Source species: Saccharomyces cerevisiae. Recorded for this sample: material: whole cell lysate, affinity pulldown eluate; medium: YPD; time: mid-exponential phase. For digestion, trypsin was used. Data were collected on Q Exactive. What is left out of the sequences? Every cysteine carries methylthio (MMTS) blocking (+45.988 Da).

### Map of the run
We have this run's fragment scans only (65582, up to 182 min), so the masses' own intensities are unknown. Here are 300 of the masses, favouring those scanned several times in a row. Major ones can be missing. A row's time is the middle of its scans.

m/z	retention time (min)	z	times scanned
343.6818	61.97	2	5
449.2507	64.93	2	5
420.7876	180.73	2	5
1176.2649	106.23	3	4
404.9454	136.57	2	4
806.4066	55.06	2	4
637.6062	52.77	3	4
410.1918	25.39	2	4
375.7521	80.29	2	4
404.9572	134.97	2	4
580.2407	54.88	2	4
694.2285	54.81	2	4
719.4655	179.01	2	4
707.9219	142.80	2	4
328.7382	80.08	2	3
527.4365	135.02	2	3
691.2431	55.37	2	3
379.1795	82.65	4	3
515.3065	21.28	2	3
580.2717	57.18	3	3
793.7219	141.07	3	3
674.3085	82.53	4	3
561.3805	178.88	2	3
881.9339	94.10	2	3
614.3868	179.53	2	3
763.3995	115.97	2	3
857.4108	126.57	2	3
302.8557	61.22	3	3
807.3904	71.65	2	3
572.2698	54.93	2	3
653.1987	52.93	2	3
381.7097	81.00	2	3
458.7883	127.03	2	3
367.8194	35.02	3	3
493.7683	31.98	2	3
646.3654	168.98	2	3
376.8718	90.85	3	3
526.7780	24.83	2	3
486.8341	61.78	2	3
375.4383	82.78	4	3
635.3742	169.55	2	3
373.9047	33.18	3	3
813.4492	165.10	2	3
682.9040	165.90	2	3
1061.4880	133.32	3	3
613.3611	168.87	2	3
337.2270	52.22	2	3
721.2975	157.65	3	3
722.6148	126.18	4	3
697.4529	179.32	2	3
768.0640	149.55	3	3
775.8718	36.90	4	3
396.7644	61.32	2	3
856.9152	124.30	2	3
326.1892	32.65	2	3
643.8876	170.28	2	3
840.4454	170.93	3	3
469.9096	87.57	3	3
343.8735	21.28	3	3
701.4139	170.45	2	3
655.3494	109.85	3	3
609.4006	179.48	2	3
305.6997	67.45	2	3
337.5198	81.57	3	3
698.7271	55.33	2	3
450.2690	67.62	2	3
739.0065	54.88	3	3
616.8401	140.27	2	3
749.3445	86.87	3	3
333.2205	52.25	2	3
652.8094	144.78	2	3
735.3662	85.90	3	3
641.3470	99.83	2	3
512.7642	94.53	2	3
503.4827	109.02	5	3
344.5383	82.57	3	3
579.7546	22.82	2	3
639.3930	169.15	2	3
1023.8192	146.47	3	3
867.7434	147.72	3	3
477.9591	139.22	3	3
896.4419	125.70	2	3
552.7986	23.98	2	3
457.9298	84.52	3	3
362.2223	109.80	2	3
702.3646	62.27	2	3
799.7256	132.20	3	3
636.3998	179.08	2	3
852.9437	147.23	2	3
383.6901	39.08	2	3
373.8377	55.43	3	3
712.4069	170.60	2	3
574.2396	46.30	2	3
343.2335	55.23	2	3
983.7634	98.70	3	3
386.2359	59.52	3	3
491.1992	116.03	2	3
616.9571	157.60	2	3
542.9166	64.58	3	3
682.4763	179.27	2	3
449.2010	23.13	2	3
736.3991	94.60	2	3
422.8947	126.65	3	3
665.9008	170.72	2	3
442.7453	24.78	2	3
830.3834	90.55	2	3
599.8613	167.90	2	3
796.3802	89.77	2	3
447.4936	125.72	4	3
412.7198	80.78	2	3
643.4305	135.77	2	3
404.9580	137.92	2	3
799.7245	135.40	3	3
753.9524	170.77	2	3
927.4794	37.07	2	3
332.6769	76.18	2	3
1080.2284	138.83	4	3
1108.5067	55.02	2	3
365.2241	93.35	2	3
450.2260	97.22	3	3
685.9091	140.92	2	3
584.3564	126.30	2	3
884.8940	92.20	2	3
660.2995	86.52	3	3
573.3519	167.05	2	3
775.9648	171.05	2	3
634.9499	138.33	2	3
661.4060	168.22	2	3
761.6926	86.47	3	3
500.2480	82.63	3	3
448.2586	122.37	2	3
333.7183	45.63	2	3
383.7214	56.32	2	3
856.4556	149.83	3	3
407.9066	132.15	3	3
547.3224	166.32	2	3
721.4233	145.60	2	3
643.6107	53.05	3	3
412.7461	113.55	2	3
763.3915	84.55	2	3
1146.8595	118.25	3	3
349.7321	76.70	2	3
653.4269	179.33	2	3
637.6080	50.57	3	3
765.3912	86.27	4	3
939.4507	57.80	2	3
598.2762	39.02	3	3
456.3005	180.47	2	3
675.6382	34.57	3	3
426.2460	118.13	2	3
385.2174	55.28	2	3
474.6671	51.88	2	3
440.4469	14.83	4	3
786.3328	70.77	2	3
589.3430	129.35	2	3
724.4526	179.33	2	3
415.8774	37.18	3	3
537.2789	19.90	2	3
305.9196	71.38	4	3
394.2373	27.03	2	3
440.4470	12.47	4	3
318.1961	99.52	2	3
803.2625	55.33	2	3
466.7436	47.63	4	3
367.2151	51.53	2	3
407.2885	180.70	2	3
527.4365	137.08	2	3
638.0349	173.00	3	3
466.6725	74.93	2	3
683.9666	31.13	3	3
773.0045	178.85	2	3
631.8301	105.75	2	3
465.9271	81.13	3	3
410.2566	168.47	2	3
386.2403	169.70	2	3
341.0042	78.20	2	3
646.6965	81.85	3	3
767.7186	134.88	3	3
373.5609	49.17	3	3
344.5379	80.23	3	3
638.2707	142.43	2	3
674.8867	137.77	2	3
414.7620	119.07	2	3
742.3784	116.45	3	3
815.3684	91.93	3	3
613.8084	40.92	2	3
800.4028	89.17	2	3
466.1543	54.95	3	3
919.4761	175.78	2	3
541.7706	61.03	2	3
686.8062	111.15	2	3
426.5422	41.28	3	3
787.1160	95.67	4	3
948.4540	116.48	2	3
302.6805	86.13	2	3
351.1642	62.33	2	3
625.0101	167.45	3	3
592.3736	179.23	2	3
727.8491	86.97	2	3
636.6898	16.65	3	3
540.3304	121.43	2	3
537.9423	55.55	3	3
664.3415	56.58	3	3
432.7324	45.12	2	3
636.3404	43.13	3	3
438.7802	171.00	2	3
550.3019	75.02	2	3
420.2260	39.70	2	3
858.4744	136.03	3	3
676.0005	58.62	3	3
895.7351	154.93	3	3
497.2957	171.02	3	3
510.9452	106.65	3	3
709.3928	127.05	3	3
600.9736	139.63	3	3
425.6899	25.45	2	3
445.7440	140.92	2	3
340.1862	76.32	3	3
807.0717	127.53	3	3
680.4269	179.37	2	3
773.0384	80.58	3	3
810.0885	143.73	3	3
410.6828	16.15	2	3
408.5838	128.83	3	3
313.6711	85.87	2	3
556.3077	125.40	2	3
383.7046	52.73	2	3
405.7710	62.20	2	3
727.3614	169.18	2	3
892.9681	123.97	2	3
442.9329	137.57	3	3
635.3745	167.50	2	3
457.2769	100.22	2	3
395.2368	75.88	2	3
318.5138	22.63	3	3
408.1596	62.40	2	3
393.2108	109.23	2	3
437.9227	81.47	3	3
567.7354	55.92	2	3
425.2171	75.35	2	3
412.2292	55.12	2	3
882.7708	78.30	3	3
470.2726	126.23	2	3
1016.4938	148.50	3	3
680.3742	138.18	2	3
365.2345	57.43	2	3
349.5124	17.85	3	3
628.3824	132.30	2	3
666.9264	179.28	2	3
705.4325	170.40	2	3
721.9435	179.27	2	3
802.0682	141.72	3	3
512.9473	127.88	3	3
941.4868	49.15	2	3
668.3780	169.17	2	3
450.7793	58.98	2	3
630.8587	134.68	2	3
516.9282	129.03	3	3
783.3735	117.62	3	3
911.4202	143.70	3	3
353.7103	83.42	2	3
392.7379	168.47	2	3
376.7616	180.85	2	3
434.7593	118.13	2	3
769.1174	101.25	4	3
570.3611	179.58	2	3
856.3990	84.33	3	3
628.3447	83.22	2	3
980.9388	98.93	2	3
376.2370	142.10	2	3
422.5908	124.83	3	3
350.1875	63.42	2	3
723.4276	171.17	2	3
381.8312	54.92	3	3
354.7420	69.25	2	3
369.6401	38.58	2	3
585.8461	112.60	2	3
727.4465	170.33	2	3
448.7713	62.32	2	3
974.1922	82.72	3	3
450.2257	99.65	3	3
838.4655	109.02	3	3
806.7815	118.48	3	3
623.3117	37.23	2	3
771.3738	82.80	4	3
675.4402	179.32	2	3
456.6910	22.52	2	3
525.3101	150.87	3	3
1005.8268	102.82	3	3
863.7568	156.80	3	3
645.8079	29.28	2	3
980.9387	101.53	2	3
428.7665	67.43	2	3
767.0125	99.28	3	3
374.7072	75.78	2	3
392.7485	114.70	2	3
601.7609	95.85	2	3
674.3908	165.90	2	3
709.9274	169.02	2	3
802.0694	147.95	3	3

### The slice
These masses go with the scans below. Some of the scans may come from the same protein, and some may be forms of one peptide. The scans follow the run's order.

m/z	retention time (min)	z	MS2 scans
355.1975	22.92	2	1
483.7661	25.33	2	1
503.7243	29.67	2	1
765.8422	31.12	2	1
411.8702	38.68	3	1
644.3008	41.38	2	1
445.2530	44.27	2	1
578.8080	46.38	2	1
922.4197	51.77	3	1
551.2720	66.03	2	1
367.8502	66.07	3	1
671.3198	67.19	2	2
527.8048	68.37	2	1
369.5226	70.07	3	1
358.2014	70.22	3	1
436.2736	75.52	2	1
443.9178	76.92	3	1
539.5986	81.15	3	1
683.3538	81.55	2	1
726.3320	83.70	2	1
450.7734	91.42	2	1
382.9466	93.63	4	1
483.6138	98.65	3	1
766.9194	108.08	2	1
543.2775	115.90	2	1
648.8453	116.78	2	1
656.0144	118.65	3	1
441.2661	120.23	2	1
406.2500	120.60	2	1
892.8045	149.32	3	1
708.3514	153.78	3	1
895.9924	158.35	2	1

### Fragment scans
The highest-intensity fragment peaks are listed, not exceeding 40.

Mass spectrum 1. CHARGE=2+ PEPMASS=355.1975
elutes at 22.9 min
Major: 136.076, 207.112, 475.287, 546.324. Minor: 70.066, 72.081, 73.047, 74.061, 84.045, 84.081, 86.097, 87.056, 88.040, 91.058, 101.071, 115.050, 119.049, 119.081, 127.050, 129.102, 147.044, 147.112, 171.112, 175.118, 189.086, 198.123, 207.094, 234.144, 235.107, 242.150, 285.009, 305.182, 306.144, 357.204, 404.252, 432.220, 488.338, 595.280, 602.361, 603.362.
Matched peaks:
y1 +K	147.112
y2 +S	234.144
y3 +A	305.182
y4 +V	404.252
y5 +A	475.287
y6 +A	546.324
b2 +YA	235.107
b3 +A	306.144
y1-H2O	129.102
a2	207.112
int(AV)	171.112
int(AAV)	242.150
imm V	72.081
imm K-NH3	84.081
imm Y	136.076
Assignment: YAAVASK (prob. 99%)

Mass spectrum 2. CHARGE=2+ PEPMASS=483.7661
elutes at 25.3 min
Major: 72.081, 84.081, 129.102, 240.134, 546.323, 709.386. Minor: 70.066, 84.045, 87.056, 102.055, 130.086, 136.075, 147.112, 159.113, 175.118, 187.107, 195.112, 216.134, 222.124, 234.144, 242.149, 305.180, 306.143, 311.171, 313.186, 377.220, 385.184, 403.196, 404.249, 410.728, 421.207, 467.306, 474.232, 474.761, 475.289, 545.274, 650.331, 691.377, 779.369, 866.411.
Compared with scan 1, this peptide measures about 257.14 Da heavier. Recurring here: scan 1's y1, y2, y3, y4, y5 and y6.
Matched peaks:
y1 +K	147.112
y2 +S	234.144
y3 +A	305.180
y4 +V	404.249
y5 +A	475.289
y6 +A	546.323
y7 +Y	709.386
b3 +EKY	421.207
y1-H2O	129.102
y1-NH3	130.086
y2-H2O	216.134
y7-H2O	691.377
y8-NH3^2	410.728
b2-H2O	240.134
b3-H2O	403.196
b4-H2O	474.232
b5-H2O	545.274
a1	102.055
precursor-H2O^2	474.761
int(AAV)	242.149
int(YAA)	306.143
int(AAVA)	313.186
imm V	72.081
imm E-H2O	84.045
imm K-NH3	84.081
imm Y	136.075
Assignment: EKYAAVASK (prob. 99%)

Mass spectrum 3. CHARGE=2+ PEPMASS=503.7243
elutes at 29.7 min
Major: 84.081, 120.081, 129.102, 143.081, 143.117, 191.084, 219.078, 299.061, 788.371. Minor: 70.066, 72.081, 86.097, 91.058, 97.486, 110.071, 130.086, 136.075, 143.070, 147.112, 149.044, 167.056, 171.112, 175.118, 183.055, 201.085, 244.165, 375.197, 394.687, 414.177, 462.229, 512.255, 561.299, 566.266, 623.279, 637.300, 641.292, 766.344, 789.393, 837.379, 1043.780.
Matched peaks:
y1 +K	147.112
y3 +NN	375.197
y4 +H	512.255
y5 +E	641.292
y6 +F	788.371
y6^2	394.687
b2 +SM	219.078
y1-H2O	129.102
y1-NH3	130.086
y5-H2O	623.279
a2	191.084
int(FEH)	414.177
imm K-NH3	84.081
imm H	110.071
imm F	120.081
Assignment: SMFEHNNK (prob. 99%)
Probable second peptide in the scan: AVAEAYNNR, 2+, precursor 504.25. Ions: b2 171.112, y1 175.118, y4 566.266, y5 637.300, y6 766.344, y7 837.379

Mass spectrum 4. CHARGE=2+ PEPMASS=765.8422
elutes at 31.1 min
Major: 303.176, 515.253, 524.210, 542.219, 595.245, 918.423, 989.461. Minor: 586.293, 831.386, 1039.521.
Matched peaks:
y2 +QR	303.176
y4 +PD	515.253
y5 +A	586.293
y8 +SSA	831.386
y9 +S	918.423
y10 +A	989.461
b5	542.219
b5-H2O	524.210
b6-H2O	595.245
Assignment: [Gln->pyro-Glu]-QNSQTASSSAAPDQR (prob. 90%)

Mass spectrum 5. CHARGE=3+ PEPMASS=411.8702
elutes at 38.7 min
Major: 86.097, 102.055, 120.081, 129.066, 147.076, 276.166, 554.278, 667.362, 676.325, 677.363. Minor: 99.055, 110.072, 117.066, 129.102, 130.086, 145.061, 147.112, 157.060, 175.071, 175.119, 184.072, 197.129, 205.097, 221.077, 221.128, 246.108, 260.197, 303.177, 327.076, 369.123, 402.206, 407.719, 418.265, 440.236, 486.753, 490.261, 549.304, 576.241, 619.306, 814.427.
Matched peaks:
y1 +R	175.119
y2 +Q	303.177
y3 +H	440.236
y4 +N	554.278
y5 +L	667.362
y6 +F	814.427
y6^2	407.719
y8^2 +GT	486.753
b2 +SS	175.071
b2-H2O	157.060
a2	147.076
int(SG-CO)	117.066
int(SG)	145.061
int(SGT)	246.108
imm L/I	86.097
imm H	110.072
imm F	120.081
Assignment: SSSGTFLNHQR (prob. 99%)

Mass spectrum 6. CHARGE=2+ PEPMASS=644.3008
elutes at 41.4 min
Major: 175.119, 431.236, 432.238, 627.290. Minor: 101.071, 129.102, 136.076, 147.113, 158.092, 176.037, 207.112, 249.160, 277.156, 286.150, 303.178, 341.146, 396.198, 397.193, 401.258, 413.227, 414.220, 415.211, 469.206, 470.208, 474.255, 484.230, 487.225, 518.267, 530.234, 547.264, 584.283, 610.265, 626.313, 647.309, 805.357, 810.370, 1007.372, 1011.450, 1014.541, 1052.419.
Matched peaks:
y1 +R	175.119
y2 +Q	303.178
y3 +Q	431.236
y4 +S	518.267
y5 +E	647.309
y6 +Y	810.370
y8 +SN	1011.450
b2 +LY	277.156
y1-NH3	158.092
y2-NH3	286.150
y3-H2O	413.227
a2	249.160
imm Q	101.071
imm Y	136.076
Assignment: LYSNYESQQR (prob. 99%)

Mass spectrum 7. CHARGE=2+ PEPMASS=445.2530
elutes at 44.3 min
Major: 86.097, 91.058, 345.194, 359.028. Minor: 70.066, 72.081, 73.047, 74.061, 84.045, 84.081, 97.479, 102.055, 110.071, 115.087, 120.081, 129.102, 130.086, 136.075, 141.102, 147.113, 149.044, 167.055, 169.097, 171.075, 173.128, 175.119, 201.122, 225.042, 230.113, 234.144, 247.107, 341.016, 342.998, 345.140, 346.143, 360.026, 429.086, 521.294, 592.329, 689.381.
Matched peaks:
y1 +K	147.113
y2 +S	234.144
y5 +SSL	521.294
y6 +A	592.329
y7 +P	689.381
y7^2	345.194
b2 +LS	201.122
y1-H2O	129.102
y1-NH3	130.086
a2	173.128
imm P	70.066
imm K-NH3	84.081
imm L/I	86.097
Assignment: LSPASSLSK (prob. 99%)

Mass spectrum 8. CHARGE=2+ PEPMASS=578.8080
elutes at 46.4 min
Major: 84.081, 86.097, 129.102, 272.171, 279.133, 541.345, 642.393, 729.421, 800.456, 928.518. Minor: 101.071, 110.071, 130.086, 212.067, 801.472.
Matched peaks:
y2 +PR	272.171
y5 +GIV	541.345
y6 +T	642.393
y7 +S	729.421
y8 +A	800.456
y9 +Q	928.518
b2-NH3	212.067
imm L/I	86.097
imm Q	101.071
Assignment: NNQASTGIVPR (prob. 99%)

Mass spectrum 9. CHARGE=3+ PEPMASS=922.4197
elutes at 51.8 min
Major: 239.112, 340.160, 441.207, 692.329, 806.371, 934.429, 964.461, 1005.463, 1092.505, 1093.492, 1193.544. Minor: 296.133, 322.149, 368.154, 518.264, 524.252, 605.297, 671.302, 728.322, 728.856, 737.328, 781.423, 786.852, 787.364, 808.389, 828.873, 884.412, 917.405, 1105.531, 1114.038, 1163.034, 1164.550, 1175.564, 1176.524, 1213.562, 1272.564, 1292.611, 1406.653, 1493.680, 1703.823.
Matched peaks: no ion series assigned
Assignment: no peptide assigned

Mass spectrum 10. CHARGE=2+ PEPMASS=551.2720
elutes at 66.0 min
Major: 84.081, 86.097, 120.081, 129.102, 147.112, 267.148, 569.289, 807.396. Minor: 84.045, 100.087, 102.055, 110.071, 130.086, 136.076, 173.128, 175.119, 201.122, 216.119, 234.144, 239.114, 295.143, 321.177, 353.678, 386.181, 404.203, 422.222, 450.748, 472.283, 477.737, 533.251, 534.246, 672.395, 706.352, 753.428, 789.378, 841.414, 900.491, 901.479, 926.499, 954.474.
Matched peaks:
y1 +K	147.112
y2 +S	234.144
y3 +S	321.177
y4 +T	422.222
y5 +F	569.289
y6 +H	706.352
y6^2	353.678
y7 +T	807.396
y7^2	404.203
y8 +F	954.474
y8^2	477.737
b2 +FF	295.143
b4 +TH	533.251
y1-H2O	129.102
y1-NH3	130.086
y7-H2O	789.378
a2	267.148
int(TH)	239.114
int(FTH)	386.181
imm K-NH3	84.081
imm H	110.071
imm F	120.081
Assignment: FFTHFTSSK (prob. 99%)

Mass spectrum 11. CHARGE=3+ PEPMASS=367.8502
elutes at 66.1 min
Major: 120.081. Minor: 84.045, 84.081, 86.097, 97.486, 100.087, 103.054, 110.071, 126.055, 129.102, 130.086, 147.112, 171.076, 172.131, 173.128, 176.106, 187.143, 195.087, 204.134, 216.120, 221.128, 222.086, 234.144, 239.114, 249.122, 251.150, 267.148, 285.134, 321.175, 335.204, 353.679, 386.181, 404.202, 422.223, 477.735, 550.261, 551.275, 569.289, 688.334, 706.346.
Same neutral mass as scan 10, in a different charge state and at about the same time. Recurring here: scan 10's y2, y3, y4, y5, y6, y6^2, y7^2 and y8^2.
Matched peaks:
y1 +K	147.112
y2 +S	234.144
y3 +S	321.175
y4 +T	422.223
y5 +F	569.289
y6 +H	706.346
y6^2	353.679
y7^2 +T	404.202
y8^2 +F	477.735
y1-H2O	129.102
y1-NH3	130.086
y5-H2O	551.275
y6-H2O	688.334
a2	267.148
int(FT-CO)	221.128
int(TH)	239.114
int(FT)	249.122
int(HF)	285.134
int(FTH)	386.181
imm K-NH3	84.081
imm H	110.071
imm F	120.081
Assignment: FFTHFTSSK (prob. 99%)

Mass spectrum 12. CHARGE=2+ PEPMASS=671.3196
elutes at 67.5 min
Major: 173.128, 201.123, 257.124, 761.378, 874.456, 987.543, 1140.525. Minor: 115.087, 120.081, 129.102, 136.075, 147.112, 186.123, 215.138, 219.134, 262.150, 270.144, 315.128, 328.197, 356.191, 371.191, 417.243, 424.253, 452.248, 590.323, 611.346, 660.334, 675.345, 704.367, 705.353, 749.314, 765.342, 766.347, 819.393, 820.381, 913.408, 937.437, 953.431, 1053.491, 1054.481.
Matched peaks:
y1 +K	147.112
y6	675.345
y8 +YD	953.431
y9 +T	1054.481
y1-H2O	129.102
y2-NH3	201.123
b3-H2O	270.144
b4-H2O	371.191
imm Y	136.075
Assignment: SSLTYDPVNM[Oxidation]AK (prob. 90%)
Probable second peptide in the scan: AANVLITNEGNVK, 2+, precursor 671.87. Ions: b3 257.124, b4 356.191, y4 417.243, y6 660.334, y7 761.378, y9 987.543

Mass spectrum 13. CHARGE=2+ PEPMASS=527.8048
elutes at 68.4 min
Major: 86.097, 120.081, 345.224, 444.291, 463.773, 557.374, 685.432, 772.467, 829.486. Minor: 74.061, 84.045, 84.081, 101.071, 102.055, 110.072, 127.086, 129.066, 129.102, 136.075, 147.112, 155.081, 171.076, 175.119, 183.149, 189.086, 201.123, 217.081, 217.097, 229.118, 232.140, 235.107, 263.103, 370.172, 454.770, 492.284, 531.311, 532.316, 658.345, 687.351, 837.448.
Matched peaks:
y1 +R	175.119
y2 +G	232.140
y3 +I	345.224
y4 +V	444.291
y5 +L	557.374
y6 +Q	685.432
y7 +S	772.467
y8 +G	829.486
y9^2 +P	463.773
y10^2 +G	492.284
b2 +AG	129.066
b5 +PGS	370.172
y9-H2O^2	454.770
a2	101.071
int(GP-CO)	127.086
int(GP)	155.081
imm Q-NH3	84.045
imm L/I	86.097
Assignment: AGPGSQLVIGR (prob. 99%)

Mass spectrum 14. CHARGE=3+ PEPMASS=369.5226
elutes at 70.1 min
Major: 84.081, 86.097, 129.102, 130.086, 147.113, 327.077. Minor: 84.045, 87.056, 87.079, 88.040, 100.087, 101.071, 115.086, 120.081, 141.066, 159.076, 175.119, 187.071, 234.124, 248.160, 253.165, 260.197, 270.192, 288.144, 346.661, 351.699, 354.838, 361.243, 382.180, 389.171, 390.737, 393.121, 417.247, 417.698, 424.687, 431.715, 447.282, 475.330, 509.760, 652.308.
Matched peaks: no ion series assigned
Assignment: unidentified

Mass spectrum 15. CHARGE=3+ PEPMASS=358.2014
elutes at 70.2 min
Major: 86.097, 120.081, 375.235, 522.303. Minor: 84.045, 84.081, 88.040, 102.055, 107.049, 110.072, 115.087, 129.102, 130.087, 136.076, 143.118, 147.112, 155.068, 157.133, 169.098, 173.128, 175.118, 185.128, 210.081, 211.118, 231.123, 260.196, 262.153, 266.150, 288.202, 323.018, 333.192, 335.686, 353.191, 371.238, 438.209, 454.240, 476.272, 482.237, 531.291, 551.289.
Matched peaks:
y1 +R	175.118
y2 +I	288.202
y3 +S	375.235
y4 +F	522.303
b4	438.209
b5 +L	551.289
a1	88.040
a3	353.191
imm K-NH3	84.081
imm L/I	86.097
imm H	110.072
imm F	120.081
Assignment: DKHGLFSIR (prob. 99%)

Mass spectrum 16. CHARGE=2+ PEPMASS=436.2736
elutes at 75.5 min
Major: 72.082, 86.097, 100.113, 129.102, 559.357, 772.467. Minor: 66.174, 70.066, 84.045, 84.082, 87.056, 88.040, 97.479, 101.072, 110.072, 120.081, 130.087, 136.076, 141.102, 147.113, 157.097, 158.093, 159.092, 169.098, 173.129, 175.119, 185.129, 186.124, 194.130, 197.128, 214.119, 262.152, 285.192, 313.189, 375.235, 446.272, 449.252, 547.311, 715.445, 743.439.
Matched peaks:
y1 +R	175.119
y2 +S	262.152
y3 +L	375.235
y4 +A	446.272
y5 +L	559.357
y7 +GV	715.445
y8 +G	772.467
b2 +VG	157.097
b3 +G	214.119
b4 +V	313.189
y1-NH3	158.093
a2	129.102
a3	186.124
a4	285.192
int(LA)	185.129
imm V	72.082
imm L/I	86.097
Assignment: VGGVLALSR (prob. 99%)

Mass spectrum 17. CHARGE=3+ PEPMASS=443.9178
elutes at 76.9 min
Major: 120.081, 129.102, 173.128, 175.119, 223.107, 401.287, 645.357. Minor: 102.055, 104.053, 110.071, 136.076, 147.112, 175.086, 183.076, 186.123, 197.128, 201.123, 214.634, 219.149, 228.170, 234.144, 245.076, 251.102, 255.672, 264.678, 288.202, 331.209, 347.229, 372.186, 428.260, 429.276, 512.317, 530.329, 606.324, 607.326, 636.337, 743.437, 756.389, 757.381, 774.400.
Matched peaks:
y1 +R	175.119
y2 +I	288.202
y3 +L	401.287
y4 +E	530.329
y5 +D	645.357
y6 +E	774.400
b2 +VK	228.170
y4-H2O	512.317
y6-H2O	756.389
y10-NH3^2	607.326
imm E	102.055
Assignment: VKQSIEDELIR (prob. 99%)

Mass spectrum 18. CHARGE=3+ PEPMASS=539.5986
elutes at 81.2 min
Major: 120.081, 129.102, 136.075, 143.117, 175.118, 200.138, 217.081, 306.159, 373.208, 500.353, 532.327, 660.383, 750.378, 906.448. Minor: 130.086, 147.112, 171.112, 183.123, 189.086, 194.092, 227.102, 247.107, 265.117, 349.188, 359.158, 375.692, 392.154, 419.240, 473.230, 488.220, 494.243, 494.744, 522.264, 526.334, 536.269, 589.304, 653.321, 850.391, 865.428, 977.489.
Matched peaks:
y1 +K	147.112
y3 +PE	373.208
y4 +Y	536.269
y7 +DIT	865.428
y10^2 +PSK	589.304
y1-H2O	129.102
y1-NH3	130.086
a2	265.117
imm F	120.081
imm Y	136.075
Assignment: EYFPSKDITYPEK (prob. 90%)

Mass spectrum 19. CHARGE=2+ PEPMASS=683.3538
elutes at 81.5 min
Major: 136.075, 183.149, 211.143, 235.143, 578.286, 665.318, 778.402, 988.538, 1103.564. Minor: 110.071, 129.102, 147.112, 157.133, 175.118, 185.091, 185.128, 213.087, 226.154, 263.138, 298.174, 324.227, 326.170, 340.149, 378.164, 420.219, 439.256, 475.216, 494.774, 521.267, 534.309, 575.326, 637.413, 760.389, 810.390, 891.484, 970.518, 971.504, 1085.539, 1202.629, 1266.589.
Matched peaks:
y1 +R	175.118
y4 +SSA	420.219
y5 +T	521.267
y6 +G	578.286
y7 +S	665.318
y8 +L	778.402
y9 +I	891.484
y10 +P	988.538
y10^2	494.774
y11 +D	1103.564
y12 +V	1202.629
b2 +YV	263.138
b3 +D	378.164
b4 +P	475.216
y8-H2O	760.389
y10-NH3	971.504
a2	235.143
int(PI-CO)	183.149
int(DP-CO)	185.091
int(PI)	211.143
int(DP)	213.087
int(PIL)	324.227
int(DPI)	326.170
int(DPIL)	439.256
imm Y	136.075
Assignment: YVDPILSGTSSAR (prob. 99%)

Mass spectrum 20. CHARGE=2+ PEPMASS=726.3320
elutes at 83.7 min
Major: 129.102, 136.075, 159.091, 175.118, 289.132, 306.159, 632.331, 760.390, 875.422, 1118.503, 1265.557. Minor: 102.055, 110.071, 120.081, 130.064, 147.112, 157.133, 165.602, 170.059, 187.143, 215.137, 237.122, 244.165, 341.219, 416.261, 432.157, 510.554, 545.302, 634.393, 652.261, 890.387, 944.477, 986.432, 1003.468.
Matched peaks:
y1 +R	175.118
y3 +LQ	416.261
y4 +E	545.302
y5 +S	632.331
y6 +Q	760.390
y7 +D	875.422
y8 +Q	1003.468
y9 +D	1118.503
y10 +F	1265.557
a2	306.159
imm E	102.055
imm F	120.081
imm W	159.091
Assignment: WFDQDQSELQR (prob. 99%)

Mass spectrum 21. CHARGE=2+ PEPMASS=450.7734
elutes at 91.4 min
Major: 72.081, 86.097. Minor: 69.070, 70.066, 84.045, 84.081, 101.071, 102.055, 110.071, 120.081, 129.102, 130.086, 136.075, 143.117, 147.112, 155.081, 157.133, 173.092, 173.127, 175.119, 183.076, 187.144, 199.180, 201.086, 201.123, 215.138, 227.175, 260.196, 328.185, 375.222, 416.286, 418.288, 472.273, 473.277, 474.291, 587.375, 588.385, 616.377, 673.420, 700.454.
Matched peaks:
y1 +K	147.112
y2 +I	260.196
y3 +D	375.222
y4 +V	474.291
y5 +L	587.375
y6 +I	700.454
b2 +EA	201.086
y1-H2O	129.102
y1-NH3	130.086
b2-H2O	183.076
a1	102.055
a2	173.092
int(IL-CO)	199.180
int(IL)	227.175
int(LVD)	328.185
imm V	72.081
imm E-H2O	84.045
imm K-NH3	84.081
imm L/I	86.097
Assignment: EAILVDIK (prob. 99%)

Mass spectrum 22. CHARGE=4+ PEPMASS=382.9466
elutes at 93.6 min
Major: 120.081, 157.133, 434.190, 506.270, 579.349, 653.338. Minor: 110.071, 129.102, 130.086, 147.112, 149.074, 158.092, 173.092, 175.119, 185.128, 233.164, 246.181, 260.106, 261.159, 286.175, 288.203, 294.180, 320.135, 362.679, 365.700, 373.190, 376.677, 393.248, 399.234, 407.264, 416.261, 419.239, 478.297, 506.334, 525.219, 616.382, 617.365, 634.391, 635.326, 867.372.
Matched peaks:
y1 +R	175.119
y2 +L	288.203
y3 +Q	416.261
b4	525.219
b5^2 +N	320.135
b6^2 +L	376.677
b7 +D	867.372
b7^2	434.190
y1-NH3	158.092
y3-NH3	399.234
imm H	110.071
imm F	120.081
Assignment: HYSHNLDVFQLR (prob. 99%)

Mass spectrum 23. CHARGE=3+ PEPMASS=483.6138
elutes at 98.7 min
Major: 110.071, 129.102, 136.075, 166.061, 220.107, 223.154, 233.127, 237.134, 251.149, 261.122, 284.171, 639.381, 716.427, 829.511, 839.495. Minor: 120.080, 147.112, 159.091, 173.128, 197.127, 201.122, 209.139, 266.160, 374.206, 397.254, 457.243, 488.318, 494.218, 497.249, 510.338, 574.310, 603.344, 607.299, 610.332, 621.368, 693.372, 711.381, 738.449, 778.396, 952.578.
Matched peaks:
y1 +K	147.112
y2 +H	284.171
y3 +L	397.254
y4 +L	510.338
y5 +E	639.381
y6 +V	738.449
y7 +T	839.495
y8 +I	952.578
b2 +VH	237.134
b4 +PY	497.249
b5 +I	610.332
b6 +T	711.381
y1-H2O	129.102
y2-H2O	266.160
y5-H2O	621.368
b6-H2O	693.372
a2	209.139
int(TV-CO)	173.128
int(TV)	201.122
int(LH-CO)	223.154
int(PY-CO)	233.127
int(LH)	251.149
int(PY)	261.122
int(PYI)	374.206
imm H	110.071
imm Y	136.075
Assignment: VHPYITVELLHK (prob. 99%)

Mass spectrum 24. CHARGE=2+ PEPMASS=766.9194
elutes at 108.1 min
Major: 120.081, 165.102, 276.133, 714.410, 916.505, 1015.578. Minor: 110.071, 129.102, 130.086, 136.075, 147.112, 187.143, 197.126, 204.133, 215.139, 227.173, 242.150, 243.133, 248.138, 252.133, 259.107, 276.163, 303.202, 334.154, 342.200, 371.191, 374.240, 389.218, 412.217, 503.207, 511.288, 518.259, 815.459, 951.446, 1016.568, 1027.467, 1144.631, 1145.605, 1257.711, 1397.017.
Matched peaks:
y1 +K	147.112
y2 +G	204.133
y3 +V	303.202
y4 +A	374.240
y8	714.410
y9 +T	815.459
y10 +T	916.505
y11 +V	1015.578
y13 +LE	1257.711
b2 +FQ	276.133
b3 +L	389.218
b4 +E	518.259
y1-H2O	129.102
y1-NH3	130.086
b2-NH3	259.107
a2	248.138
int(LE-CO)	215.139
int(QL)	242.150
int(LE)	243.133
int(LEV)	342.200
int(QLE)	371.191
int(PTAAA)	412.217
int(PTAAAV)	511.288
imm F	120.081
Assignment: FQLEVTTPTAAAVGK (prob. 99%)

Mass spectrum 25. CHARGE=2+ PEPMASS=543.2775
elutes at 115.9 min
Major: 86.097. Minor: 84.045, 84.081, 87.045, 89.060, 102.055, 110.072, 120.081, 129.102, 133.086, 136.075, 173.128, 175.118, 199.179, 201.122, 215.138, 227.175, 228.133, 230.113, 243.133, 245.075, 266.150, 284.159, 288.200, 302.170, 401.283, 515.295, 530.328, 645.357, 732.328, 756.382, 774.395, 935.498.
Compared with scan 17, this peptide measures about 244.19 Da lighter. Recurring here: scan 17's y1, y2, y3, y4, y5 and y6.
Matched peaks:
y1 +R	175.118
y2 +I	288.200
y3 +L	401.283
y4 +E	530.328
y5 +D	645.357
y6 +E	774.395
y6-H2O	756.382
a1	84.045
a3	284.159
int(SI-CO)	173.128
int(LI-CO)	199.179
int(SI)	201.122
int(IE-CO)	215.138
int(LI)	227.175
int(IE)	243.133
int(ED)	245.075
imm L/I	86.097
imm E	102.055
Assignment: [Gln->pyro-Glu]-QSIEDELIR (prob. 99%)

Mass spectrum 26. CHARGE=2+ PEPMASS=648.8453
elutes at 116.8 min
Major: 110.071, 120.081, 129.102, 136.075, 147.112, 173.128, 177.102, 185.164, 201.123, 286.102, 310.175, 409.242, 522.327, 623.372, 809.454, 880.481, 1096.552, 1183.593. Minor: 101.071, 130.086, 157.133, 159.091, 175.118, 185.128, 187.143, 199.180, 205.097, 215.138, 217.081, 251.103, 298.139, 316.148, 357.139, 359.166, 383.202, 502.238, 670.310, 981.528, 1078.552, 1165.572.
Matched peaks:
y1 +K	147.112
y2 +Y	310.175
y3 +V	409.242
y4 +I	522.327
y5 +T	623.372
y6 +W	809.454
y7 +A	880.481
y8 +T	981.528
y9 +D	1096.552
y10 +S	1183.593
b2 +LS	201.123
b3 +D	316.148
y1-H2O	129.102
y1-NH3	130.086
y9-H2O	1078.552
y10-H2O	1165.572
b3-H2O	298.139
a2	173.128
int(TI-CO)	187.143
int(TI)	215.138
int(DT)	217.081
imm Y	136.075
imm W	159.091
Assignment: LSDTAWTIVYK (prob. 99%)

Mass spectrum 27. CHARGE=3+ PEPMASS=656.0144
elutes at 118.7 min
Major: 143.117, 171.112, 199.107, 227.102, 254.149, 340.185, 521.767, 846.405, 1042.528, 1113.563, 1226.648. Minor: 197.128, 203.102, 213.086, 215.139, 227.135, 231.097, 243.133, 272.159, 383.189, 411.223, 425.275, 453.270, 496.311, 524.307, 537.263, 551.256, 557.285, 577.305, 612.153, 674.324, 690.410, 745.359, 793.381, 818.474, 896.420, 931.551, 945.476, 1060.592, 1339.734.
Matched peaks:
y5	537.263
y6 +H	674.324
y7 +A	745.359
y8 +T	846.405
y9 +V	945.476
y10 +P	1042.528
y10^2	521.767
y11 +A	1113.563
y11^2	557.285
y12 +I	1226.648
y13 +I	1339.734
b2 +GI	171.112
b3 +T	272.159
b3-H2O	254.149
b4-H2O	383.189
a2	143.117
int(PV)	197.128
int(EP-CO)	199.107
int(TE-CO)	203.102
int(TE-H2O)	213.086
int(IT)	215.139
int(EP)	227.102
int(TE)	231.097
int(EI)	243.133
int(PEI)	340.185
int(PEII)	453.270
int(PEIIA)	524.307
int(PVTAHA)	577.305
Assignment: GITEPEIIAPVTAHAGFDK (prob. 99%)

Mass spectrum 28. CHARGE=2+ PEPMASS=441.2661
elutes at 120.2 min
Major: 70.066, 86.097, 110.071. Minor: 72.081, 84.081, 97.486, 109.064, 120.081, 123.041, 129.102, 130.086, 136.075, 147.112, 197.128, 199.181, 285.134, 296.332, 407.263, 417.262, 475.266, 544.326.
Matched peaks:
y1 +K	147.112
y3 +FI	407.263
y4 +H	544.326
b4	475.266
y1-H2O	129.102
y1-NH3	130.086
a2	197.128
int(HF)	285.134
imm K-NH3	84.081
imm L/I	86.097
imm H	110.071
imm F	120.081
Assignment: [Gln->pyro-Glu]-QLIHFIK (prob. 95%)

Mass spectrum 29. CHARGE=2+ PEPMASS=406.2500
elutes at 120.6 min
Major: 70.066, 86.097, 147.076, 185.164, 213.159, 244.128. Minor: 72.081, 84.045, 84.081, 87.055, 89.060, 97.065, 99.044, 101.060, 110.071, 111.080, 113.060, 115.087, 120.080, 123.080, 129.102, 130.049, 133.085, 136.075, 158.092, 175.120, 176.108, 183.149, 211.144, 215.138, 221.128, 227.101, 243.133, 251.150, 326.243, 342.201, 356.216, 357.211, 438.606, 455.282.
Matched peaks:
y1 +Q	147.076
y2 +P	244.128
y3 +I	357.211
b2 +LV	213.159
b3 +L	326.243
b4 +E	455.282
y1-NH3	130.049
y2-NH3	227.101
a2	185.164
int(IP-CO)	183.149
int(IP)	211.144
int(LE-CO)	215.138
int(LE)	243.133
int(VLE)	342.201
int(LEI)	356.216
imm P	70.066
imm V	72.081
imm E-H2O	84.045
imm L/I	86.097
Assignment: LVLEIPQ (prob. 99%)

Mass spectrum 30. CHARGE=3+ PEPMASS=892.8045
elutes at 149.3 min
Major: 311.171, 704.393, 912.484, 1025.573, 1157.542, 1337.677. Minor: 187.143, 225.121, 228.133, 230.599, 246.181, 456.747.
Matched peaks:
y2 +VK	246.181
y6	704.393
y12	1337.677
b9	912.484
b9^2	456.747
b10 +I	1025.573
int(LN)	228.133
Assignment: TRNDLIAGAIGGTVGTM[Oxidation]LNTPFDVVK (prob. 60%)

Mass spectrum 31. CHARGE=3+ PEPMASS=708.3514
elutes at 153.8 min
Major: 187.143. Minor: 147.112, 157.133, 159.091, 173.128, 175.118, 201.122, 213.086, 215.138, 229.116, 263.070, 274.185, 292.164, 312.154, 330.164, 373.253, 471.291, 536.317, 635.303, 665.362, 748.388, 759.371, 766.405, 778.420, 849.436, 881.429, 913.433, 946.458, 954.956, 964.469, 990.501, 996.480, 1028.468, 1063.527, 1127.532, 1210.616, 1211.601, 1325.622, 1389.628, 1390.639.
Matched peaks:
y1 +R	175.118
y2 +V	274.185
y3 +V	373.253
y4 +Y	536.317
y5 +E	665.362
y6 +T	766.405
y7 +M[Oxidation]	913.433
y8 +D	1028.468
y9 +V	1127.532
y11 +DF	1389.628
y12^2 +K	759.371
y15^2 +DLY	954.956
b2 +TL	215.138
b3 +D	330.164
b7	849.436
y6-H2O	748.388
y8-CH4SO	964.469
y11-CH4SO	1325.622
b3-H2O	312.154
a2	187.143
int(LD-CO)	201.122
int(LD)	229.116
int(DM[Oxidation])	263.070
int(YK)	292.164
y11 iso1	1390.639
Assignment: TLDLYKDFVDM[Oxidation]TEYVVR (prob. 99%)

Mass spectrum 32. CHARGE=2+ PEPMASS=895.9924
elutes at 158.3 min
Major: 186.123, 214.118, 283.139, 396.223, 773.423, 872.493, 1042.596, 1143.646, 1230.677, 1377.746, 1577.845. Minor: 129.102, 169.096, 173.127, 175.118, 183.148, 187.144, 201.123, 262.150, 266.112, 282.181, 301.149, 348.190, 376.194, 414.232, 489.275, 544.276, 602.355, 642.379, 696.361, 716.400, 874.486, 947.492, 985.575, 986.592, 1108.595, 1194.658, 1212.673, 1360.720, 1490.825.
Matched peaks:
y1 +R	175.118
y2 +S	262.150
y3 +N	376.194
y4 +L	489.275
y5 +I	602.355
y6 +N	716.400
y7 +G	773.423
y8 +V	872.493
y9 +I	985.575
y10 +G	1042.596
y11 +T	1143.646
y12 +S	1230.677
y13 +F	1377.746
y14 +I	1490.825
y15 +S	1577.845
b2 +NV	214.118
b3 +S	301.149
b4 +I	414.232
y12-H2O	1212.673
y13-NH3	1360.720
b3-H2O	283.139
b4-H2O	396.223
b5-NH3	544.276
a2	186.123
int(SI-CO)	173.127
int(SI)	201.123
int(SIF)	348.190
Assignment: NVSIFSTGIVGNILNSR (prob. 99%)

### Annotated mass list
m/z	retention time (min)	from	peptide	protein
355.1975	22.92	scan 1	YAAVASK	SOP4
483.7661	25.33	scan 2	EKYAAVASK	SOP4
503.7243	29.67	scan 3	SMFEHNNK	PMT4
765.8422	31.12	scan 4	[Gln->pyro-Glu]-QNSQTASSSAAPDQR	DMA2
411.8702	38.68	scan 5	SSSGTFLNHQR	DMA2 (or a close relative)
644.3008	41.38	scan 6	LYSNYESQQR	PEX21
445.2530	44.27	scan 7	LSPASSLSK	DMA2
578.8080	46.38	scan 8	NNQASTGIVPR	PTC4
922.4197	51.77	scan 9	no label	-
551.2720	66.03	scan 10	FFTHFTSSK	SIT1
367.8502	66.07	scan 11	FFTHFTSSK	SIT1
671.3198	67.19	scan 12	SSLTYDPVNM[Oxidation]AK	CDC16
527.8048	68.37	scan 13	AGPGSQLVIGR	DMA2
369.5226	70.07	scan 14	no label	-
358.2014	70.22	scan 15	DKHGLFSIR	DMA2 (or a close relative)
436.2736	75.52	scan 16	VGGVLALSR	PTC4
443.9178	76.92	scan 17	VKQSIEDELIR	DPL1
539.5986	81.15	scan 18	EYFPSKDITYPEK	SOP4
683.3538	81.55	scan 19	YVDPILSGTSSAR	YAP1802
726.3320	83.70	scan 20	WFDQDQSELQR	PEX21
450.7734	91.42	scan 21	EAILVDIK	CDC16
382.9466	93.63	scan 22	HYSHNLDVFQLR	YAP1802
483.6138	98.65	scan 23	VHPYITVELLHK	SOP4
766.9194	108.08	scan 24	FQLEVTTPTAAAVGK	ODC2
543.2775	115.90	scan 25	[Gln->pyro-Glu]-QSIEDELIR	DPL1
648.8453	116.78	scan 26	LSDTAWTIVYK	YAP1802
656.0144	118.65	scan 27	GITEPEIIAPVTAHAGFDK	DPL1
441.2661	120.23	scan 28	[Gln->pyro-Glu]-QLIHFIK	PTC4
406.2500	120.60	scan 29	LVLEIPQ	ZTA1
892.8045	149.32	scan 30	TRNDLIAGAIGGTVGTM[Oxidation]LNTPFDVVK (uncertain)	ODC2, if the peptide is right
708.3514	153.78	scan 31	TLDLYKDFVDM[Oxidation]TEYVVR	YAP1802
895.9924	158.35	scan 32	NVSIFSTGIVGNILNSR	SOP4

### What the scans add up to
- Scans 1, 2, 18, 23 and 32: 5 peptides of Protein SOP4 (SOP4, P39543). These scans cover residues 130-142, 148-159, 170-186 and 226-234 of its 234 residues.
- Scans 4, 5, 7, 13 and 15: 5 peptides of E3 ubiquitin-protein ligase DMA2 (DMA2, P53924). These scans cover residues 69-83, 257-265, 289-299 and 347-366 of its 522 residues. 2 of the peptides could also come from a close relative.
- Scans 6 and 20: 2 peptides of Peroxisomal protein PEX21 (PEX21, P50091). These scans cover residues 111-120 and 191-201 of its 288 residues.
- Scans 8, 16 and 28: 3 peptides of Protein phosphatase 2C homolog 4 (PTC4, P38089). These scans cover residues 21-31, 240-248 and 320-326 of its 393 residues.
- Scans 12 and 21: 2 peptides of Anaphase-promoting complex subunit CDC16 (CDC16, P09798). These scans cover residues 384-391 and 788-799 of its 840 residues.
- Scans 17, 25 and 27: 3 peptides of Sphingosine-1-phosphate lyase (DPL1, Q05567). These scans cover residues 117-127 and 255-273 of its 589 residues.
- Scans 19, 22, 26 and 31: 4 peptides of Clathrin coat assembly protein AP180B (YAP1802, P53309). These scans cover residues 24-36, 49-59, 79-90 and 217-233 of its 568 residues.